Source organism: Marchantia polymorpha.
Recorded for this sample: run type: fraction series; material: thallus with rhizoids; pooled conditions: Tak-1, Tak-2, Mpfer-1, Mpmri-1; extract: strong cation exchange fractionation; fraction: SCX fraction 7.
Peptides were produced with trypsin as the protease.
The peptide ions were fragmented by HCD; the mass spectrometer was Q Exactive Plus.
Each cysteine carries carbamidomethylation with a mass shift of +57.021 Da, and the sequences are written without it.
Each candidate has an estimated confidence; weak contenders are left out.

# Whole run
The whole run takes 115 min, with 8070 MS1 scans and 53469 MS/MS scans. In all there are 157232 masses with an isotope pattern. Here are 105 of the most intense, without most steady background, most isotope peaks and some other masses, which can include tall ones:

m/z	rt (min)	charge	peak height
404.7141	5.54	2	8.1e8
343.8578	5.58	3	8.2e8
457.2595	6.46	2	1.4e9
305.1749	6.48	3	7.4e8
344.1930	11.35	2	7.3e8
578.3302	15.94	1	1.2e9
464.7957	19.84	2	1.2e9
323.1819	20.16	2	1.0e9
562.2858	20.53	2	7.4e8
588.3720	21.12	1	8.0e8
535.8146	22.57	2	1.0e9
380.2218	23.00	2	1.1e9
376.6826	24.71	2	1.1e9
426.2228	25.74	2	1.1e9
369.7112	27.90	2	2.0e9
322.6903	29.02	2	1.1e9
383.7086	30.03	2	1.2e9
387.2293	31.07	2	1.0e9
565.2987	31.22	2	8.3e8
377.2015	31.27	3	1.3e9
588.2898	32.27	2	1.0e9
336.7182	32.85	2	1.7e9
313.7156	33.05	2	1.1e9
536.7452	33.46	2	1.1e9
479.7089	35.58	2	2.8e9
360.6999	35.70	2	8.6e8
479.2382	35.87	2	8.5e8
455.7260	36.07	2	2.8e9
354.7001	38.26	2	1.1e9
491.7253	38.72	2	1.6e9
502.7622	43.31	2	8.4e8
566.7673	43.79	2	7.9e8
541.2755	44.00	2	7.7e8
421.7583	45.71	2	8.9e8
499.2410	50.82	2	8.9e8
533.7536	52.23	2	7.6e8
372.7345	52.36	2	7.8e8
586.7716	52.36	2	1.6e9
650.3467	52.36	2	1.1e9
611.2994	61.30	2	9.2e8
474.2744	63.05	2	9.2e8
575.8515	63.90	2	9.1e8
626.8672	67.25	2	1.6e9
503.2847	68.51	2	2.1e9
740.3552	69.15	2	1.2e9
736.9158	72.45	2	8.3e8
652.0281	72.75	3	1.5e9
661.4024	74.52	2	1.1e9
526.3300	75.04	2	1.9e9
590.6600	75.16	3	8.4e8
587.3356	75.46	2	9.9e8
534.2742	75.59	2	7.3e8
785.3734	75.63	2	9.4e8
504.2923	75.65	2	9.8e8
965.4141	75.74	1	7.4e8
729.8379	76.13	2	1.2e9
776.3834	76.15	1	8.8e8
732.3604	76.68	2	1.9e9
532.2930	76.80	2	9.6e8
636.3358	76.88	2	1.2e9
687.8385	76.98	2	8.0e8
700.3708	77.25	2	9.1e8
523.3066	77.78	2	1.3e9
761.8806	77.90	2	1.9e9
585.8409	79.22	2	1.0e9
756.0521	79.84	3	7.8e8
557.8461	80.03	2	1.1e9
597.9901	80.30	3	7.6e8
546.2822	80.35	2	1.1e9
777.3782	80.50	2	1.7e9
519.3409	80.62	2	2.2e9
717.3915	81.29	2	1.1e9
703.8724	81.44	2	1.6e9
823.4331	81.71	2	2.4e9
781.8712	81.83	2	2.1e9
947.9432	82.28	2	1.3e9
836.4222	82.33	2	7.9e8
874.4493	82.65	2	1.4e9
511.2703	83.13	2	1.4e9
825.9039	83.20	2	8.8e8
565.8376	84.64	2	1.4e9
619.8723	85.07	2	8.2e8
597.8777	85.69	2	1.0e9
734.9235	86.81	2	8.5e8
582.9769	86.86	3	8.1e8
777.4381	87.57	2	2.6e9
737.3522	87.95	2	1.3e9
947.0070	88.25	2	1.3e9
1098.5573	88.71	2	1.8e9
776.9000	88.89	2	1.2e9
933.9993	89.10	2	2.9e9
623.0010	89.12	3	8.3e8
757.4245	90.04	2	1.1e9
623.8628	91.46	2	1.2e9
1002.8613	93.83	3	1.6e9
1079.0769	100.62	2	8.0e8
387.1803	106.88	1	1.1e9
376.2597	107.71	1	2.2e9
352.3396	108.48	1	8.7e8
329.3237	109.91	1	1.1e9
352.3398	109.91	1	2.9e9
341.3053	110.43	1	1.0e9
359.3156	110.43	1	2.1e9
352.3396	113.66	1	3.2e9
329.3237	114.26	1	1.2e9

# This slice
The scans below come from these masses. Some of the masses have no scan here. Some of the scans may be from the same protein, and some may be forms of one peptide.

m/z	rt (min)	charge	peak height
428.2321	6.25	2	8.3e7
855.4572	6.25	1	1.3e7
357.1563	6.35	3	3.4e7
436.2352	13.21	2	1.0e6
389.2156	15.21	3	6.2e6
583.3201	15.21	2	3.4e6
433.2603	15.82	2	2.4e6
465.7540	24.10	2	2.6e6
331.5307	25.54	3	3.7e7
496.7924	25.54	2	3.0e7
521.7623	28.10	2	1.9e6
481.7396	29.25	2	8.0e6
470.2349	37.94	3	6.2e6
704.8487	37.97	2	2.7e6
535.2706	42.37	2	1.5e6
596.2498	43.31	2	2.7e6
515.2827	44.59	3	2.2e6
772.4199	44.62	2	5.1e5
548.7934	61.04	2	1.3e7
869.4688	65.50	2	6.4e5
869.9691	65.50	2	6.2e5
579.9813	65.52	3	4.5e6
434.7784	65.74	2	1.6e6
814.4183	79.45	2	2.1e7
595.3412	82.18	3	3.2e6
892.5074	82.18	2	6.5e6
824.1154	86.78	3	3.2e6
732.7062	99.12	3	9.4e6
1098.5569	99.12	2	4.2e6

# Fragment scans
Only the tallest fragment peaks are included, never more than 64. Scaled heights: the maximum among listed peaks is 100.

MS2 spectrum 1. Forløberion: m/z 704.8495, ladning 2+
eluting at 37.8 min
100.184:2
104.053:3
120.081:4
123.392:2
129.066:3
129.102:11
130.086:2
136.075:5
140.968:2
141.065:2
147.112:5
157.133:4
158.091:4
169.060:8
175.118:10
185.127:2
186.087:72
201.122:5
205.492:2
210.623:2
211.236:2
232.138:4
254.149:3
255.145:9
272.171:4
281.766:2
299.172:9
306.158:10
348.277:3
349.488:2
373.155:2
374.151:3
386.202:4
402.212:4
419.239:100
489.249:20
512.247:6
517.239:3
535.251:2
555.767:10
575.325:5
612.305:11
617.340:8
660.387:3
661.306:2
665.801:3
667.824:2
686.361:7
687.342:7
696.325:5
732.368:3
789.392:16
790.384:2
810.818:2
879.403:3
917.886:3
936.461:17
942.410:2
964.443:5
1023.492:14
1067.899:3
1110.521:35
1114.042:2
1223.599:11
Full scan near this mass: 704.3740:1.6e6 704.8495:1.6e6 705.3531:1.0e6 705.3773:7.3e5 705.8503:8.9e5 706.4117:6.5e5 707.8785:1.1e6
Possible peptides: {"GQISSFGDKPGGMK": "99%"}
What each peak is:
104.053,immonium M
120.081,immonium F
129.102,y1-18
130.086,y1-17
147.112,y1
158.091,a2
169.060,b2-17
186.087,b2
201.122,int(IS)
299.172,b3
386.202,b4
489.249,y5
512.247,y10(2+)
555.767,y11(2+)
612.305,y12(2+)
617.340,y6
667.824,y13-17(2+)
696.325,parent-17(2+)
732.368,y7
789.392,y8
936.461,y9
1023.492,y10
1110.521,y11
1223.599,y12

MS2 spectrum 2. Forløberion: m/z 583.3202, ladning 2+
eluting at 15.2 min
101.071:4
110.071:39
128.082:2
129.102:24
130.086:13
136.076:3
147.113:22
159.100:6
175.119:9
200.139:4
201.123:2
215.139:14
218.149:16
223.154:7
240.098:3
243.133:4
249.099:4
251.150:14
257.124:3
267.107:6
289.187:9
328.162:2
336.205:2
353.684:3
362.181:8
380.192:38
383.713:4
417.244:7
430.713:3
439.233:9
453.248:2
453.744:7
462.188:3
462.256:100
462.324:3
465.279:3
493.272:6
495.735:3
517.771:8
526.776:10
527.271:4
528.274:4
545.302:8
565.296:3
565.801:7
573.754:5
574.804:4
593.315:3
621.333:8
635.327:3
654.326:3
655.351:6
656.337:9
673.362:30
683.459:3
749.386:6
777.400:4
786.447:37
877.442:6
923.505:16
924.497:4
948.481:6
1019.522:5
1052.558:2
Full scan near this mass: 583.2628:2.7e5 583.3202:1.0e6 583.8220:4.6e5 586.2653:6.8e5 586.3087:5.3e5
Possible peptides: {"LEHLQQQAAK": "99%"}
What each peak is:
101.071,immonium Q
110.071,immonium H
129.102,y1-18
130.086,y1-17
147.113,y1
200.139,y2-18
201.123,y2-17
215.139,a2
218.149,y2
223.154,int(HL-28)
243.133,b2
249.099,int(EH-18)
251.150,int(HL)
257.124,int(QQ)
267.107,int(EH)
289.187,y3
328.162,int(QQA)
362.181,b3-18
380.192,b3
417.244,y4
430.713,b7-17(2+)
439.233,b7(2+)
453.744,y8-17(2+)
462.256,y8(2+)
465.279,a4
493.272,b4
517.771,y9-18(2+)
526.776,y9(2+)
528.274,y5-17
545.302,y5
574.804,parent-17(2+)
621.333,b5
656.337,y6-17
673.362,y6
749.386,b6
786.447,y7
877.442,b7
923.505,y8
948.481,b8
1019.522,b9
1052.558,y9

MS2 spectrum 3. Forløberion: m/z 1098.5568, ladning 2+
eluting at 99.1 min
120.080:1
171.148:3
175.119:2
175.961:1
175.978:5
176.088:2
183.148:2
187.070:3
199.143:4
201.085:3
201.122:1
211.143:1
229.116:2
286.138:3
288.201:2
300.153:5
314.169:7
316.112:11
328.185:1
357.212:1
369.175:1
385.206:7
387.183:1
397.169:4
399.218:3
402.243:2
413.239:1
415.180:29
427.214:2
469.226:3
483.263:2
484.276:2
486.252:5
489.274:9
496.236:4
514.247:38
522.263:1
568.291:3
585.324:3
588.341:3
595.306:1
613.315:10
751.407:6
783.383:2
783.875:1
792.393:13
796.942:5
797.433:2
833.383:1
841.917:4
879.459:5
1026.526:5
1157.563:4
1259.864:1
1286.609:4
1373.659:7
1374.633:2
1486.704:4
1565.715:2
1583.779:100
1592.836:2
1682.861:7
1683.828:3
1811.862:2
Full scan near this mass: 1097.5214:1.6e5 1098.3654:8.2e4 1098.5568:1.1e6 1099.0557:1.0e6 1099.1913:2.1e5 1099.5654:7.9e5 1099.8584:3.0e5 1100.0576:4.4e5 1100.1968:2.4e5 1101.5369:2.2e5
Possible peptides: {"VVDAEVPLSEMFQYVSNLR": "99%"}
What each peak is:
120.080,immonium F
171.148,a2
175.119,y1
183.148,int(PL-28)
187.070,int(DA)
199.143,b2
201.085,int(AE)
201.122,int(LS)
211.143,int(PL)
229.116,int(EV)
286.138,int(VDA)
288.201,y2
300.153,int(AEV)
314.169,b3
316.112,int(DAE)
357.212,a4
385.206,b4
402.243,y3
415.180,int(VDAE)
427.214,int(PLSE)
486.252,a5
489.274,y4
496.236,b5-18
514.247,b5
585.324,a6
588.341,y5
595.306,b6-18
613.315,b6
751.407,y6
783.383,y13-18(2+)
783.875,y13-17(2+)
792.393,y13(2+)
841.917,y14(2+)
879.459,y7
1026.526,y8
1157.563,y9
1286.609,y10
1583.779,y13
1682.861,y14

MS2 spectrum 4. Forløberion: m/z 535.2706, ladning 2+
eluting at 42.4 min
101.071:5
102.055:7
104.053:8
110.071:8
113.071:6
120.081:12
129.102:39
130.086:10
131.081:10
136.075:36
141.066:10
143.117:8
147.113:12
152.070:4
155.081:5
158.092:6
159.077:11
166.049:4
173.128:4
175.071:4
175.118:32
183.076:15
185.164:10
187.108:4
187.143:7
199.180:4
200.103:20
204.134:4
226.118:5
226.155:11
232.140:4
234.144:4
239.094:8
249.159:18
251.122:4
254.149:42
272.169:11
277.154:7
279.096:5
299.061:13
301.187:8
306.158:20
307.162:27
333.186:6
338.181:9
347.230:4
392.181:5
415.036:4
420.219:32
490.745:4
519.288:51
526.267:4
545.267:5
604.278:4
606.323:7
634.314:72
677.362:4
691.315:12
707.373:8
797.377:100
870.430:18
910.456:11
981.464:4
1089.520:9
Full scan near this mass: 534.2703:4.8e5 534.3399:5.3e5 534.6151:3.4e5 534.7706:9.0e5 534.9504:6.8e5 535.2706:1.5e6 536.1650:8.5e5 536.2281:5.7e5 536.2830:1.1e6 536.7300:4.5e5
Possible peptides: {"AQYTMQLSK": "95%"}
What each peak is:
101.071,immonium Q
104.053,immonium M
129.102,y1-18
130.086,y1-17
136.075,immonium Y
147.113,y1
183.076,b2-17
200.103,b2
234.144,y2
347.230,y3
490.745,y8-18(2+)
526.267,parent-18(2+)
606.323,y5
707.373,y6
870.430,y7
981.464,y8-17

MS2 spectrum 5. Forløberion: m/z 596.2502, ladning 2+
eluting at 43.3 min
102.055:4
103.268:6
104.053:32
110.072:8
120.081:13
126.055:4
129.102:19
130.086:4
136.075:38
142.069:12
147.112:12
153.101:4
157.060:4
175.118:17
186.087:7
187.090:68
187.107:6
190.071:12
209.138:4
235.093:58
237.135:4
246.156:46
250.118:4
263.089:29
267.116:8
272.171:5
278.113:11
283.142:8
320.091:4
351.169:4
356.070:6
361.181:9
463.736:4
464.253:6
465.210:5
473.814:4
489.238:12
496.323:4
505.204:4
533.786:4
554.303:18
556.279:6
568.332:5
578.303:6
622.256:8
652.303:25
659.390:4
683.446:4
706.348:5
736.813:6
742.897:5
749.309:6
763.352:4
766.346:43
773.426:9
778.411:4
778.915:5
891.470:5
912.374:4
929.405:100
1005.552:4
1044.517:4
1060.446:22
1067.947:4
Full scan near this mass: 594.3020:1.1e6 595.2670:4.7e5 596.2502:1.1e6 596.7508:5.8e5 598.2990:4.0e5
Possible peptides: {"MMYNYQDAR": "99%"}
What each peak is:
104.053,immonium M
136.075,immonium Y
175.118,y1
235.093,a2
246.156,y2
250.118,int(YN-28)
263.089,b2
278.113,int(YN)
361.181,y3
465.210,y7(2+)
489.238,y4
652.303,y5
749.309,y6-17
766.346,y6
912.374,y7-17
929.405,y7
1060.446,y8

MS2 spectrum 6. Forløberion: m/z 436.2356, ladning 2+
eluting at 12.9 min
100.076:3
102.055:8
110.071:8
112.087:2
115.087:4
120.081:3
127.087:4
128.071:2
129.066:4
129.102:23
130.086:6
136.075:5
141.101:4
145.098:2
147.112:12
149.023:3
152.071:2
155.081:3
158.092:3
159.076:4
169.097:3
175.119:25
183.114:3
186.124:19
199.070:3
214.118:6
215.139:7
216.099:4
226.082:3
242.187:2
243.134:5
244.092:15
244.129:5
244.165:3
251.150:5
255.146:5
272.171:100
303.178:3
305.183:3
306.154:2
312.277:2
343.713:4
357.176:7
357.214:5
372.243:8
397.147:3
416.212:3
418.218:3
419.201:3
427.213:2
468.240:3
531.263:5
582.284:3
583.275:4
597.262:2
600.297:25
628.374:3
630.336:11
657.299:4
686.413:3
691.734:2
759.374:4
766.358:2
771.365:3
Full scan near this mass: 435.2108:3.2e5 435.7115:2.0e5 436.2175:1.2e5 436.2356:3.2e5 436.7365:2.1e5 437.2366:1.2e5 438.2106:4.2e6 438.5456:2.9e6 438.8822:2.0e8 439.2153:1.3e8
Possible peptides: {"NELKDPR": "80%", "something unlisted": "20%"}
What each peak is:
102.055,immonium E
112.087,immonium R-17
158.092,y1-17
175.119,y1
215.139,int(EL-28)
216.099,a2
226.082,b2-18
242.187,int(LK)
243.134,int(EL)
244.092,b2
244.129,int(KD)
255.146,y2-17
272.171,y2
357.176,b3
357.214,int(LKD)
468.240,b4-17
582.284,b5-18
583.275,b5-17
600.297,b5
628.374,y5

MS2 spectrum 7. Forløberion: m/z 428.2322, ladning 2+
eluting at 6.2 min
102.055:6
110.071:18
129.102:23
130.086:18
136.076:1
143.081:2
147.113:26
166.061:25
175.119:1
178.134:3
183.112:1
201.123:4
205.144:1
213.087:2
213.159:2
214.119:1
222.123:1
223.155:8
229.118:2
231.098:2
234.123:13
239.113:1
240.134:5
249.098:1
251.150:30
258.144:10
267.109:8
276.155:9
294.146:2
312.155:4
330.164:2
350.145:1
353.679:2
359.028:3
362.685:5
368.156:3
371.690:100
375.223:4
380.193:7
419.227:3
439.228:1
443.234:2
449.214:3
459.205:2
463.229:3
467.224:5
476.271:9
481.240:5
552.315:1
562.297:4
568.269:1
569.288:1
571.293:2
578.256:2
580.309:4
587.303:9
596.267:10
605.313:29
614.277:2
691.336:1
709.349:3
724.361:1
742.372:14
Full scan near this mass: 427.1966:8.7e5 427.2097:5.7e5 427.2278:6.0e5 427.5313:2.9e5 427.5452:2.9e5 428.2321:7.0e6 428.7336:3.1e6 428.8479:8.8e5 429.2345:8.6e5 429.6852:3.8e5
Possible peptides: {"IHETVEK": "99%"}
What each peak is:
102.055,immonium E
110.071,immonium H
129.102,y1-18
130.086,y1-17
147.113,y1
183.112,int(TV-18)
201.123,int(TV)
213.087,int(ET-18)
223.155,a2
229.118,int(VE)
231.098,int(ET)
239.113,int(HE-28)
249.098,int(HE-18)
251.150,b2
258.144,y2-18
267.109,int(HE)
276.155,y2
312.155,int(ETV-18)
330.164,int(ETV)
350.145,int(HET-18)
362.685,y6-18(2+)
368.156,int(HET)
371.690,y6(2+)
375.223,y3
380.193,b3
419.227,parent-18(2+)
459.205,int(ETVE)
463.229,b4-18
467.224,int(HETV)
476.271,y4
481.240,b4
552.315,a5
562.297,b5-18
580.309,b5
587.303,y5-18
605.313,y5
691.336,b6-18
709.349,b6
724.361,y6-18
742.372,y6

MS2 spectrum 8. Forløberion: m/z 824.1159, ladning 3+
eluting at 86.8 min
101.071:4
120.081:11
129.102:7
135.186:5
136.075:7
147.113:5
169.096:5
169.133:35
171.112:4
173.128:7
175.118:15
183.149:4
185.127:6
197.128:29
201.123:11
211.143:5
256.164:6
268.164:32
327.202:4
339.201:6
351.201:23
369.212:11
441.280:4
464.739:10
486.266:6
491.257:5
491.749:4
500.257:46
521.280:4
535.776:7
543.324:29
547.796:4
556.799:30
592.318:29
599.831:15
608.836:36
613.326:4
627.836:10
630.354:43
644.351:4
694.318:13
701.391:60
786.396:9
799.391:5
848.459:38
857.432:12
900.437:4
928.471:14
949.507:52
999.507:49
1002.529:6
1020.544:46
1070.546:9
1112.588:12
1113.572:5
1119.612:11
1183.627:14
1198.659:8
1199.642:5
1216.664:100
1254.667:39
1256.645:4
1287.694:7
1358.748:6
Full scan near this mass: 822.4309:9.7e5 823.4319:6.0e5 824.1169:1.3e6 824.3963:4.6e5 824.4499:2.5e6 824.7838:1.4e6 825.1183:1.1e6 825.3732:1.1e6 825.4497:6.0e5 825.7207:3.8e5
Possible peptides: {"SLDQDKVAAALAAPVATFASPTAVR": "99%"}
What each peak is:
101.071,immonium Q
120.081,immonium F
169.096,int(AP)
169.133,int(PV-28)
171.112,int(VA)
173.128,a2
175.118,y1
185.127,int(AL)
197.128,int(PV)
201.123,b2
256.164,int(AAL)
268.164,int(APV)
327.202,int(AAAL)
339.201,int(AAPV)
351.201,y7(2+)
369.212,int(PVAT)
464.739,b9(2+)
491.257,b10-18(2+)
491.749,b10-17(2+)
500.257,b10(2+)
543.324,y5
547.796,b11-18(2+)
556.799,b11(2+)
592.318,b12(2+)
599.831,y12-18(2+)
608.836,y12(2+)
613.326,y6-17
627.836,b13(2+)
630.354,y6
644.351,y13(2+)
701.391,y7
786.396,b7
848.459,y8
857.432,b8
928.471,b9
949.507,y9
999.507,b10
1002.529,y10-18
1020.544,y10
1112.588,b11
1119.612,y11
1183.627,b12
1198.659,y12-18
1199.642,y12-17
1216.664,y12
1254.667,b13
1287.694,y13
1358.748,y14

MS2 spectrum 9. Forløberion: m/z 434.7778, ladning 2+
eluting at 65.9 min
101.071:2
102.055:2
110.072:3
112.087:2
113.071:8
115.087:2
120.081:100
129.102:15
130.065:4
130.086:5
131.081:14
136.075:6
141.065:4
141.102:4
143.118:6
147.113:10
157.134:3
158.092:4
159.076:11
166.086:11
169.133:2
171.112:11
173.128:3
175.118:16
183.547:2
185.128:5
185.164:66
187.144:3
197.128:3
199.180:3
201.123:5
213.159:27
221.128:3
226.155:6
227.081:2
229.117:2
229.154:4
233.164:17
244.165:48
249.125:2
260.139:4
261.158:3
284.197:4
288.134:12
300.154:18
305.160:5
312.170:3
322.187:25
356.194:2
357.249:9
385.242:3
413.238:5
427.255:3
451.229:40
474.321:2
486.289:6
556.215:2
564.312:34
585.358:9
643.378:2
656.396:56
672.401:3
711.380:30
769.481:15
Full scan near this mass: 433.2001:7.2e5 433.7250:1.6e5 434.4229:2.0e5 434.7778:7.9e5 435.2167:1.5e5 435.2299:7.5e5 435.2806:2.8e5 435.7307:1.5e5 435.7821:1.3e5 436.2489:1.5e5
Possible peptides: {"VLAVELPK": "99%"}
What each peak is:
102.055,immonium E
129.102,y1-18
130.086,y1-17
147.113,y1
185.164,a2
213.159,b2
226.155,y2-18
244.165,y2
284.197,b3
300.154,int(AVE)
357.249,y3
385.242,y7(2+)
413.238,int(LAVE)
486.289,y4
585.358,y5
656.396,y6
769.481,y7

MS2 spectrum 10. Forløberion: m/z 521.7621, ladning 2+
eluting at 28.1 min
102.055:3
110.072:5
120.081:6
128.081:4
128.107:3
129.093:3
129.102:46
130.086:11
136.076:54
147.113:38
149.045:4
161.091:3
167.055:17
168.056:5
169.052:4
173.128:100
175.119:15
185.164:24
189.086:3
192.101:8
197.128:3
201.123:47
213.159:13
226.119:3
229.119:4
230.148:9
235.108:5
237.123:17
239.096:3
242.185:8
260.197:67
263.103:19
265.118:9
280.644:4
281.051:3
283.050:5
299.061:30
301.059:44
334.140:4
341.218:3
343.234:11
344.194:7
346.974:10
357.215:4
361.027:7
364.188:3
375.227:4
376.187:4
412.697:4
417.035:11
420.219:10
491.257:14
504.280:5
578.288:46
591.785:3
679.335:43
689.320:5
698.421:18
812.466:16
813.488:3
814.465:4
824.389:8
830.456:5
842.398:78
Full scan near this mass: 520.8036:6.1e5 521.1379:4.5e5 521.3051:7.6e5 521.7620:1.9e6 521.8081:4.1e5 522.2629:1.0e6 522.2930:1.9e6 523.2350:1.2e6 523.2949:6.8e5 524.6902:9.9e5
Possible peptides: {"SIYTSASSAR": "99%"}
What each peak is:
136.076,immonium Y
161.091,int(TS-28)
173.128,a2
175.119,y1
189.086,int(TS)
201.123,b2
237.123,int(YT-28)
265.118,int(YT)
280.644,y6-18(2+)
364.188,b3
412.697,y8-18(2+)
420.219,y4
491.257,y5
578.288,y6
679.335,y7
824.389,y8-18
842.398,y8

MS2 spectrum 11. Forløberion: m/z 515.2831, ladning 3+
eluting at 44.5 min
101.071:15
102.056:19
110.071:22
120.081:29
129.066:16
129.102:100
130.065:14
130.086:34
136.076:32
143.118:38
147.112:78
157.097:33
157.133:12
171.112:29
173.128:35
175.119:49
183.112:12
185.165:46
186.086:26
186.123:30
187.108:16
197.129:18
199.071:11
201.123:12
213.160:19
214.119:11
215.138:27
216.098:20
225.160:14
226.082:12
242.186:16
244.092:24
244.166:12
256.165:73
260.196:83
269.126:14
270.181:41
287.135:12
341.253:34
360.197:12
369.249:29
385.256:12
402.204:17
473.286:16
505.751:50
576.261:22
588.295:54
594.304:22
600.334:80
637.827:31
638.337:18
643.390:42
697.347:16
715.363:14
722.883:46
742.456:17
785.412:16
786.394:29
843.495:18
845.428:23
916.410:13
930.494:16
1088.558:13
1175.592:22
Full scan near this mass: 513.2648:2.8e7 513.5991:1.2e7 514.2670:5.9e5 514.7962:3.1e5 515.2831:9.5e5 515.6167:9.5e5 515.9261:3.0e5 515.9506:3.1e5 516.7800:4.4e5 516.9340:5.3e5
Possible peptides: {"VGLVSSASKDPQDLK": "99%"}
What each peak is:
101.071,immonium Q
129.102,a2
130.086,y1-17
147.112,y1
157.097,b2
242.186,a3
260.196,y2
270.181,b3
341.253,a4
369.249,b4
588.295,y11(2+)
600.334,y5
637.827,y12(2+)
697.347,y6-18
715.363,y6
722.883,y14(2+)
930.494,y8
1088.558,y10
1175.592,y11
Probable second peptide in the scan: GQTVGIIGAGR [z=2] - y1 175.119, b2 186.086, b3 287.135, y4 360.197, y5 473.286, y7 643.390, y8 742.456

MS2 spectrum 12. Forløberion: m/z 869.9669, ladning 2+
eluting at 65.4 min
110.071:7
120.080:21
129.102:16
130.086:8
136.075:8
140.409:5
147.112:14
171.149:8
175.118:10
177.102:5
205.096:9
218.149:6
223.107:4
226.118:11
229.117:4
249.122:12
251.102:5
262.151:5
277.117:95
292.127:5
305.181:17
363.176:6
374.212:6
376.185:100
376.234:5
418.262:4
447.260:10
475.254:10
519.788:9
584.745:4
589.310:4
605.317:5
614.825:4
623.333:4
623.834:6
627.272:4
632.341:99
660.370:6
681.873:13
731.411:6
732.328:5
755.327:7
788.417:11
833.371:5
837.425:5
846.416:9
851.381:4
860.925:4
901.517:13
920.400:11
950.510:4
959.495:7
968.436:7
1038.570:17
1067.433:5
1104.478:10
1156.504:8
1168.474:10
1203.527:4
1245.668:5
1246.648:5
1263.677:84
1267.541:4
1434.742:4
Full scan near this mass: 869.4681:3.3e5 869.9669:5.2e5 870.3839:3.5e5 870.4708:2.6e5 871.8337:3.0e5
Possible peptides: {"FEVVPQHIQNQISAK with an M+1 precursor": "99%"}
What each peak is:
110.071,immonium H
120.080,immonium F
129.102,y1-18
130.086,y1-17
147.112,y1
218.149,y2
226.118,int(PQ)
229.117,int(EV)
249.122,a2
277.117,b2
305.181,y3
363.176,int(PQH)
376.185,b3
418.262,y4
447.260,a4
475.254,b4
519.788,y9(2+)
623.333,y11-18(2+)
623.834,y11-17(2+)
632.341,y11(2+)
660.370,y6
681.873,y12(2+)
731.411,y13(2+)
788.417,y7
837.425,b7
901.517,y8
950.510,b8
1038.570,y9
1245.668,y11-18
1246.648,y11-17
1263.677,y11

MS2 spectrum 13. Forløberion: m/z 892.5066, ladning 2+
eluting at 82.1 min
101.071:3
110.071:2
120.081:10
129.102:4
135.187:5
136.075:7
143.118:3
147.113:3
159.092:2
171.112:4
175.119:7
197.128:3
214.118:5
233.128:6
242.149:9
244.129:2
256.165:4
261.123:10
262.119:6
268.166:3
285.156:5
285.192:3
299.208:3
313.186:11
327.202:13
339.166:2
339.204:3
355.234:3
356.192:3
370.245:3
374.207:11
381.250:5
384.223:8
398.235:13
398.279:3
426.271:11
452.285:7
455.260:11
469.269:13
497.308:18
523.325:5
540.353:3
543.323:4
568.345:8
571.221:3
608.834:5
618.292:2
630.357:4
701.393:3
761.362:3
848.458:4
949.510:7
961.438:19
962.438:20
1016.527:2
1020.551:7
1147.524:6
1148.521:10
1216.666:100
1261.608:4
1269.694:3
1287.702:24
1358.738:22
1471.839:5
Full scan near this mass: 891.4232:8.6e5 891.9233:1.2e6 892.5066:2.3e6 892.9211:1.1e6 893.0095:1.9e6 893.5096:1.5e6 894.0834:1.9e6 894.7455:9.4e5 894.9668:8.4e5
Against scan 8, this peptide measures about 686.33 Da lighter. The peaks in common include that scan's y7, y8, y9, y10, y12, y12(2+), y13 and y14. Moved by the same mass: that scan's b9 to 242.149 (b3 here), b10 to 313.186 (b4 here), b11 to 426.271 (b5 here), b12 to 497.308 (b6 here), b13 to 568.345 (b7 here).
Possible peptides: {"VAAALAAPVATFASPTAVR": "99%"}
What each peak is:
120.081,immonium F
143.118,a2
171.112,b2
175.119,y1
197.128,int(PV)
214.118,int(AAA)
242.149,b3
256.165,int(AAL)
268.166,int(APV)
285.192,a4
313.186,b4
327.202,int(AAAL)
339.204,int(AAPV)
398.279,a5
426.271,b5
497.308,b6
540.353,a7
543.323,y5
568.345,b7
608.834,y12(2+)
630.357,y6
701.393,y7
848.458,y8
949.510,y9
1020.551,y10
1216.666,y12
1269.694,y13-18
1287.702,y13
1358.738,y14

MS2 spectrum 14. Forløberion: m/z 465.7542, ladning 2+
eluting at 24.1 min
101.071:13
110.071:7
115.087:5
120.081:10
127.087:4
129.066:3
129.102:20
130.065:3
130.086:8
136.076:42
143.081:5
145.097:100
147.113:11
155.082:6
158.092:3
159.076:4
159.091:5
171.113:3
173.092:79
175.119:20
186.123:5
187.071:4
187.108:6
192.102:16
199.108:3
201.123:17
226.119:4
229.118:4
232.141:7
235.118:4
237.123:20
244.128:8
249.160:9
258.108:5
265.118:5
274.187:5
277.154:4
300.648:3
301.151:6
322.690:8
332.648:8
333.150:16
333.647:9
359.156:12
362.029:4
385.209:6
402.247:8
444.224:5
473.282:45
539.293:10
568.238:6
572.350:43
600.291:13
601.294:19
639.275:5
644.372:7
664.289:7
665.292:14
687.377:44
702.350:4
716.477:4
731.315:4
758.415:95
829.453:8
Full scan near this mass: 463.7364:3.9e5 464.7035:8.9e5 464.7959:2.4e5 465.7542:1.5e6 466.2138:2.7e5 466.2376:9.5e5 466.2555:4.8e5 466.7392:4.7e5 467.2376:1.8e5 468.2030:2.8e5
Possible peptides: {"TAADVAQVR": "99%"}
What each peak is:
101.071,immonium Q
115.087,int(AA-28)
143.081,int(AA)
145.097,a2
155.082,b2-18
158.092,y1-17
159.076,int(AD-28)
171.113,int(VA)
173.092,b2
175.119,y1
187.071,int(AD)
226.119,b3-18
244.128,b3
258.108,int(AAD)
274.187,y2
359.156,b4
402.247,y3
473.282,y4
572.350,y5
687.377,y6
758.415,y7
829.453,y8

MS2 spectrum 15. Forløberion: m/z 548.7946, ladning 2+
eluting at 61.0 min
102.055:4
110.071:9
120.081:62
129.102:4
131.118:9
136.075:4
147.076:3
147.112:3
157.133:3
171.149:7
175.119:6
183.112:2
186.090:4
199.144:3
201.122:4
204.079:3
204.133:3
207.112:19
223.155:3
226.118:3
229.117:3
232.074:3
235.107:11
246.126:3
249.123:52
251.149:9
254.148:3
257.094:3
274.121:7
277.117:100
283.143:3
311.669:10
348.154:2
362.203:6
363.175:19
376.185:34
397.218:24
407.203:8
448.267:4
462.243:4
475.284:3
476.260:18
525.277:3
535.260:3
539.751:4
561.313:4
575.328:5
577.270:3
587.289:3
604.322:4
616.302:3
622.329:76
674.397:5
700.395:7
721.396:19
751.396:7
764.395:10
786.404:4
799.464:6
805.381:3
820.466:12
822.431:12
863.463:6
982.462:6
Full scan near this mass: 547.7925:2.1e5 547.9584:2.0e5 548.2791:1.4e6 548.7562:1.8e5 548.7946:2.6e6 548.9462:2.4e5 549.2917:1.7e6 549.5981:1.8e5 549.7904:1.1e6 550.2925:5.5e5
Possible peptides: {"FEVVPQHIQ": "99%"}
What each peak is:
102.055,immonium E
110.071,immonium H
120.081,immonium F
147.076,y1
171.149,int(VV-28)
199.144,int(VV)
201.122,int(EV-28)
223.155,int(HI-28)
226.118,int(PQ)
229.117,int(EV)
249.123,a2
251.149,int(HI)
277.117,b2
311.669,y5(2+)
363.175,int(PQH)
376.185,b3
397.218,y3
462.243,int(VPQH)
476.260,int(PQHI)
525.277,y4
622.329,y5
721.396,y6
820.466,y7

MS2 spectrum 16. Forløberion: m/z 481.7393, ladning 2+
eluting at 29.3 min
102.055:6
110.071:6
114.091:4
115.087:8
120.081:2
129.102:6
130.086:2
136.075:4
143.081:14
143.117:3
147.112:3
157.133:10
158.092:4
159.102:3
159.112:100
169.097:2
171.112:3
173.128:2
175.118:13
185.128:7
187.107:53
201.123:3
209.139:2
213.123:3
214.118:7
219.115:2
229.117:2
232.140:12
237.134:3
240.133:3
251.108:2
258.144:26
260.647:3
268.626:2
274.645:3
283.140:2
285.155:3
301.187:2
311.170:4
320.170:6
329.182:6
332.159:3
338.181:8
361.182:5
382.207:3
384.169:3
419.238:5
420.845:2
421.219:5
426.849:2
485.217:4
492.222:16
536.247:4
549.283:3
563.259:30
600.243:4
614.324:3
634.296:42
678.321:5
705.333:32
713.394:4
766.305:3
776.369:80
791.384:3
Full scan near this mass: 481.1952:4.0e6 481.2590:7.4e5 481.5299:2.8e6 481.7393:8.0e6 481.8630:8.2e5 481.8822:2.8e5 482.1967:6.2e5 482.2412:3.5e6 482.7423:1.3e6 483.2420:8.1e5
Possible peptides: {"SVAAAAMEGR": "99%"}
What each peak is:
102.055,immonium E
115.087,int(AA-28)
143.081,int(AA)
143.117,int(VA-28)
158.092,y1-17
159.112,a2
169.097,b2-18
171.112,int(VA)
175.118,y1
187.107,b2
214.118,int(AAA)
232.140,y2
240.133,b3-18
258.144,b3
285.155,int(AAAA)
301.187,a4
311.170,b4-18
329.182,b4
361.182,y3
382.207,b5-18
492.222,y4
563.259,y5
634.296,y6
705.333,y7
776.369,y8

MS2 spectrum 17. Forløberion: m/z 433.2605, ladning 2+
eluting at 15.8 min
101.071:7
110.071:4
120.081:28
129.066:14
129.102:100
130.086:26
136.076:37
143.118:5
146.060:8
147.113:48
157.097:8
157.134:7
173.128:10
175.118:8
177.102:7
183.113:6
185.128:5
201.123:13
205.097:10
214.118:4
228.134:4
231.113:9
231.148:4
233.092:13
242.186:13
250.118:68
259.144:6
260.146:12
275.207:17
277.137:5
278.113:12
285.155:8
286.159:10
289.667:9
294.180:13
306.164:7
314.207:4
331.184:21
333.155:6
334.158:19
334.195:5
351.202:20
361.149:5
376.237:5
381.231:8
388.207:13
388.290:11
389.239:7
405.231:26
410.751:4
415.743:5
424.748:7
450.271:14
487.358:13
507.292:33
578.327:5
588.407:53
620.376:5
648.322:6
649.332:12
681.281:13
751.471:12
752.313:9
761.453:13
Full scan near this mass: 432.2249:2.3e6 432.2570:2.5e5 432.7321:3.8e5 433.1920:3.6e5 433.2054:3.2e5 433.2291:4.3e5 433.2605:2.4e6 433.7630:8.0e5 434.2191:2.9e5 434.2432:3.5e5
Possible peptides: {"NYTVIKK": "99%"}
What each peak is:
129.102,y1-18
130.086,y1-17
136.076,immonium Y
147.113,y1
250.118,a2
275.207,y2
278.113,b2
314.207,int(TVI)
351.202,b6-18(2+)
361.149,b3-18
376.237,y6(2+)
388.290,y3
424.748,parent-17(2+)
487.358,y4
588.407,y5
751.471,y6

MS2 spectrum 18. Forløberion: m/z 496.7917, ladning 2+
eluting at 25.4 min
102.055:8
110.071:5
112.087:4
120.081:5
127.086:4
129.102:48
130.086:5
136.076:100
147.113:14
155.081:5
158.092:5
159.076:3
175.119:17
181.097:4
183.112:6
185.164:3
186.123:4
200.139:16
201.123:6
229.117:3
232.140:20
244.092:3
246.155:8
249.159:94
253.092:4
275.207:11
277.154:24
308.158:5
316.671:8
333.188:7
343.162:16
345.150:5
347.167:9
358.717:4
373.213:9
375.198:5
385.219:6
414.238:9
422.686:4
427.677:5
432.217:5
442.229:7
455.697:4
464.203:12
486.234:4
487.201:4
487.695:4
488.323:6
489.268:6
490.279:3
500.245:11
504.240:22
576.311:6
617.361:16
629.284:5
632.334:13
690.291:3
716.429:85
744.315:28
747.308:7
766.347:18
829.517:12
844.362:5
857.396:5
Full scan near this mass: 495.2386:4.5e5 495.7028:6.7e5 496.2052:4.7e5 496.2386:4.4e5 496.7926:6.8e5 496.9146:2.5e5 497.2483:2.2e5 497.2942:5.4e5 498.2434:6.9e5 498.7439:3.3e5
Possible peptides: {"YIVENVKK": "99%"}
What each peak is:
102.055,immonium E
129.102,y1-18
130.086,y1-17
136.076,immonium Y
147.113,y1
201.123,int(VE-28)
229.117,int(VE)
244.092,int(EN)
249.159,a2
275.207,y2
277.154,b2
343.162,int(VEN)
358.717,y6(2+)
442.229,int(VENV)
488.323,y4
617.361,y5
716.429,y6
829.517,y7
Probable second peptide in the scan: RLDNEDIKEEAR [z=3] - y1 175.119, y2 246.155, y3 375.198, b3 385.219, y4 504.240, y5 632.334

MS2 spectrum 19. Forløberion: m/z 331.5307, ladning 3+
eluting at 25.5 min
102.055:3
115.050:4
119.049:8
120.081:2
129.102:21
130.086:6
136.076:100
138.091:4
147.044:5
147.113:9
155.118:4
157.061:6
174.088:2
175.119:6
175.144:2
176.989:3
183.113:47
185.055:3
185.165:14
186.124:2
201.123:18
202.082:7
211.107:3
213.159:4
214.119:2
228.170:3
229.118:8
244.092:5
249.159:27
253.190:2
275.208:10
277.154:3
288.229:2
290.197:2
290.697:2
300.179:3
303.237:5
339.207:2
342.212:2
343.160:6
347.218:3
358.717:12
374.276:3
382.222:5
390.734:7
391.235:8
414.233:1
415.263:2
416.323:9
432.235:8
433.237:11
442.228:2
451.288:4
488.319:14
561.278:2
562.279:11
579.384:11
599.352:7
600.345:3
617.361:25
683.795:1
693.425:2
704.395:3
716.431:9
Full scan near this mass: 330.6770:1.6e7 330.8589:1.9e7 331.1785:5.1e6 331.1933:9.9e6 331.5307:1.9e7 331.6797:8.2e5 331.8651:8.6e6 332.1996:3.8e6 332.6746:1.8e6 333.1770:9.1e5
The same neutral mass as scan 18, at another charge and at about the same time. The peaks in common include scan 18's b2, y1, y2, y4, y5, y6 and y6(2+).
Possible peptides: {"YIVENVKK": "99%"}
What each peak is:
102.055,immonium E
129.102,y1-18
130.086,y1-17
136.076,immonium Y
147.113,y1
185.165,int(IV-28)
186.124,int(NV-28)
201.123,int(VE-28)
211.107,int(VE-18)
213.159,int(IV)
214.119,int(NV)
228.170,int(VK)
229.118,int(VE)
244.092,int(EN)
249.159,a2
275.208,y2
277.154,b2
300.179,y5-18(2+)
342.212,int(NVK)
343.160,int(VEN)
358.717,y6(2+)
374.276,y3
415.263,y7(2+)
442.228,int(VENV)
488.319,y4
599.352,y5-18
617.361,y5
716.431,y6

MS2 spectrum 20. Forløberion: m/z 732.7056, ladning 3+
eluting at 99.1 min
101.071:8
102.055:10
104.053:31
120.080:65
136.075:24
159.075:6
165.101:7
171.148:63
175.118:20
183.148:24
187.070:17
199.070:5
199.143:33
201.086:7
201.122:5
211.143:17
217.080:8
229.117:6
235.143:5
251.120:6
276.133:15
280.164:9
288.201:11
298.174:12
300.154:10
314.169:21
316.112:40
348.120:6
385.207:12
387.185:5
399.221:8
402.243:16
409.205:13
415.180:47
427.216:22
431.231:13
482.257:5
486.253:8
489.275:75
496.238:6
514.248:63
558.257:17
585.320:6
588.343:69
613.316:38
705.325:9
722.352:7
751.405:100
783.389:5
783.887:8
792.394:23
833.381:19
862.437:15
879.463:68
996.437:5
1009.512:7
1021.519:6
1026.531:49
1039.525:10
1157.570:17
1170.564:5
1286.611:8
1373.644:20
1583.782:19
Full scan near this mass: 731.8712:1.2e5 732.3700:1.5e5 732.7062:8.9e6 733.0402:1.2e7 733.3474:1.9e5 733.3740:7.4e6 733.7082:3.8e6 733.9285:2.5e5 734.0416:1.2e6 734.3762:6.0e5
The same neutral mass as scan 3, in a different charge state and at about the same time. The peaks in common include that scan's y5, y6, y7, y8, y9, y10, y13 and y13(2+).
Possible peptides: {"VVDAEVPLSEMFQYVSNLR": "99%"}
What each peak is:
101.071,immonium Q
102.055,immonium E
104.053,immonium M
120.080,immonium F
136.075,immonium Y
159.075,int(DA-28)
171.148,a2
175.118,y1
183.148,int(PL-28)
187.070,int(DA)
199.070,int(SE-18)
199.143,b2
201.086,int(AE)
201.122,int(LS)
211.143,int(PL)
217.080,int(SE)
229.117,int(EV)
276.133,int(FQ)
280.164,int(PLS-18)
288.201,y2
298.174,int(PLS)
300.154,int(AEV)
314.169,b3
316.112,int(DAE)
348.120,int(SEM)
385.207,b4
402.243,y3
415.180,int(VDAE)
427.216,int(PLSE)
431.231,y7-18(2+)
486.253,a5
489.275,y4
496.238,b5-18
514.248,b5
558.257,int(PLSEM)
585.320,a6
588.343,y5
613.316,b6
705.325,int(PLSEMF)
751.405,y6
783.389,y13-18(2+)
783.887,y13-17(2+)
792.394,y13(2+)
862.437,y7-17
879.463,y7
1009.512,y8-17
1021.519,b10-18
1026.531,y8
1039.525,b10
1157.570,y9
1170.564,b11
1286.611,y10
1373.644,y11
1583.782,y13

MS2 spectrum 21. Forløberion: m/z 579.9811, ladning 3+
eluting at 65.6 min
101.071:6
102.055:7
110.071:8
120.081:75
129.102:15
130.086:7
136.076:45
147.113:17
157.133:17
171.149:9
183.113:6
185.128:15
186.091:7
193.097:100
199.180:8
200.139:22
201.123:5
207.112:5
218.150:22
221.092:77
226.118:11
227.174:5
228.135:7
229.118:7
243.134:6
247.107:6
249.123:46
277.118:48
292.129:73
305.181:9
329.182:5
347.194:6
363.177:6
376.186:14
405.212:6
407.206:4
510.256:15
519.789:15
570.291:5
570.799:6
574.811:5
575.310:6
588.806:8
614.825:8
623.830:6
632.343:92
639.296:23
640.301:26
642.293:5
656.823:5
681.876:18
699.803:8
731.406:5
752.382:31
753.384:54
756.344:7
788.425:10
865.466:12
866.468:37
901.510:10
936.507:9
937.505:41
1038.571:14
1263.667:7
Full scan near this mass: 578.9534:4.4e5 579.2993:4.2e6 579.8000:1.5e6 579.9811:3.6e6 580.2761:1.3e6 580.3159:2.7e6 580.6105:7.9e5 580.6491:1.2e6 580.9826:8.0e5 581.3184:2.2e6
Compared with scan 15, the neutral mass is about 641.35 Da heavier. Shared peaks include that scan's b2 and b3. Shifted by that mass, divided by the ion's charge: that scan's y1 to 788.425 (y7 here), y3 to 1038.571 (y9 here), y5 to 1263.667 (y11 here), y5(2+) to 632.343 (y11(2+) here).
Possible peptides: {"FEVVPQHIQNQISAK": "99%"}
What each peak is:
101.071,immonium Q
102.055,immonium E
110.071,immonium H
120.081,immonium F
129.102,y1-18
130.086,y1-17
147.113,y1
200.139,y2-18
201.123,y2-17
218.150,y2
249.123,a2
277.118,b2
305.181,y3
329.182,int(QIS)
363.177,int(PQH)
376.186,b3
519.789,y9(2+)
574.811,y10-18(2+)
575.310,y10-18(2+)+i
623.830,y11-17(2+)
632.343,y11(2+)
681.876,y12(2+)
731.406,y13(2+)
752.382,b13-17(2+)
788.425,y7
901.510,y8
1038.571,y9
1263.667,y11

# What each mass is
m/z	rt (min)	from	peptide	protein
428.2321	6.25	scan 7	IHETVEK	Uroporphyrinogen decarboxylase (A0A176WS67)
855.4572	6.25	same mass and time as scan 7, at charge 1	IHETVEK	Uroporphyrinogen decarboxylase (A0A176WS67)
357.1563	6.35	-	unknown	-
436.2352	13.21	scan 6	NELKDPR (uncertain)	AtTam37 zinc finger domain-containing protein (A0AAF6AZF2), if the peptide is right
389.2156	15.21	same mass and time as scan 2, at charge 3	LEHLQQQAAK	Uroporphyrinogen-III synthase (A0A176WRC4)
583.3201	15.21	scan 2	LEHLQQQAAK	Uroporphyrinogen-III synthase (A0A176WRC4)
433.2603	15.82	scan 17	NYTVIKK	Uroporphyrinogen decarboxylase (A0A176WS67)
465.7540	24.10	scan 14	TAADVAQVR	Uroporphyrinogen decarboxylase (A0A176WS67)
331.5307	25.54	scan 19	YIVENVKK	Uroporphyrinogen decarboxylase (A0A176WS67)
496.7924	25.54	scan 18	YIVENVKK	Uroporphyrinogen decarboxylase (A0A176WS67)
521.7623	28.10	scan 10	SIYTSASSAR	Uroporphyrinogen-III synthase (A0A176WRC4)
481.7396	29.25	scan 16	SVAAAAMEGR	AtTam37 zinc finger domain-containing protein (A0AAF6AZF2)
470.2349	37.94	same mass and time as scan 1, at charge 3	GQISSFGDKPGGMK	Elongation factor G, chloroplastic (A0A176W5Y1)
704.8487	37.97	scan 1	GQISSFGDKPGGMK	Elongation factor G, chloroplastic (A0A176W5Y1)
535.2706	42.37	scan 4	AQYTMQLSK	Elongation factor G, chloroplastic (A0A176W5Y1)
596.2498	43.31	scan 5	MMYNYQDAR	AtTam37 zinc finger domain-containing protein (A0AAF6AZF2)
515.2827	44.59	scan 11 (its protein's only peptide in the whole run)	VGLVSSASKDPQDLK	DUF1279 domain-containing protein (A0A176VX69) (rests on one peptide)
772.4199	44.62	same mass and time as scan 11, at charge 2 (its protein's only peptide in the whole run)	VGLVSSASKDPQDLK	DUF1279 domain-containing protein (A0A176VX69) (rests on one peptide)
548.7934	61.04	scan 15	FEVVPQHIQ	Elongation factor G, chloroplastic (A0A176W5Y1)
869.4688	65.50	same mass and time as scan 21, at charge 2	FEVVPQHIQNQISAK	Elongation factor G, chloroplastic (A0A176W5Y1)
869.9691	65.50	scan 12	FEVVPQHIQNQISAK with an M+1 precursor	Elongation factor G, chloroplastic (A0A176W5Y1)
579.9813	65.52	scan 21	FEVVPQHIQNQISAK	Elongation factor G, chloroplastic (A0A176W5Y1)
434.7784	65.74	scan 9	VLAVELPK	Uroporphyrinogen-III synthase (A0A176WRC4)
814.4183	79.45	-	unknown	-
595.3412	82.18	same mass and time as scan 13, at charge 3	VAAALAAPVATFASPTAVR	Uroporphyrinogen-III synthase (A0A176WRC4)
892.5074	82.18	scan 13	VAAALAAPVATFASPTAVR	Uroporphyrinogen-III synthase (A0A176WRC4)
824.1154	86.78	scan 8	SLDQDKVAAALAAPVATFASPTAVR	Uroporphyrinogen-III synthase (A0A176WRC4)
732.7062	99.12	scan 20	VVDAEVPLSEMFQYVSNLR	Elongation factor G, chloroplastic (A0A176W5Y1)
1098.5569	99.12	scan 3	VVDAEVPLSEMFQYVSNLR	Elongation factor G, chloroplastic (A0A176W5Y1)

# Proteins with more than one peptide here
- Scans 1, 3, 4, 12, 15, 20 and 21: 5 peptides of Elongation factor G, chloroplastic (AXG93_4577s1040, A0A176W5Y1). These scans cover residues 721-753 and 760-783 of its 790 residues.
- Scans 2, 8, 9, 10 and 13: 5 peptides of Uroporphyrinogen-III synthase (AXG93_464s1180, A0A176WRC4). These scans cover residues 62-71, 187-194, 238-262 and 477-486 of its 491 residues.
- Scans 5 and 16: 2 peptides of AtTam37 zinc finger domain-containing protein (Mp_3g10630, A0AAF6AZF2). These scans cover residues 116-125 and 230-238 of its 460 residues. Scan 6 may belong here too.
- Scans 7, 14, 17, 18 and 19: 4 peptides of Uroporphyrinogen decarboxylase (AXG93_4461s1010, A0A176WS67). These scans cover residues 168-176, 226-232, 292-299 and 369-375 of its 410 residues.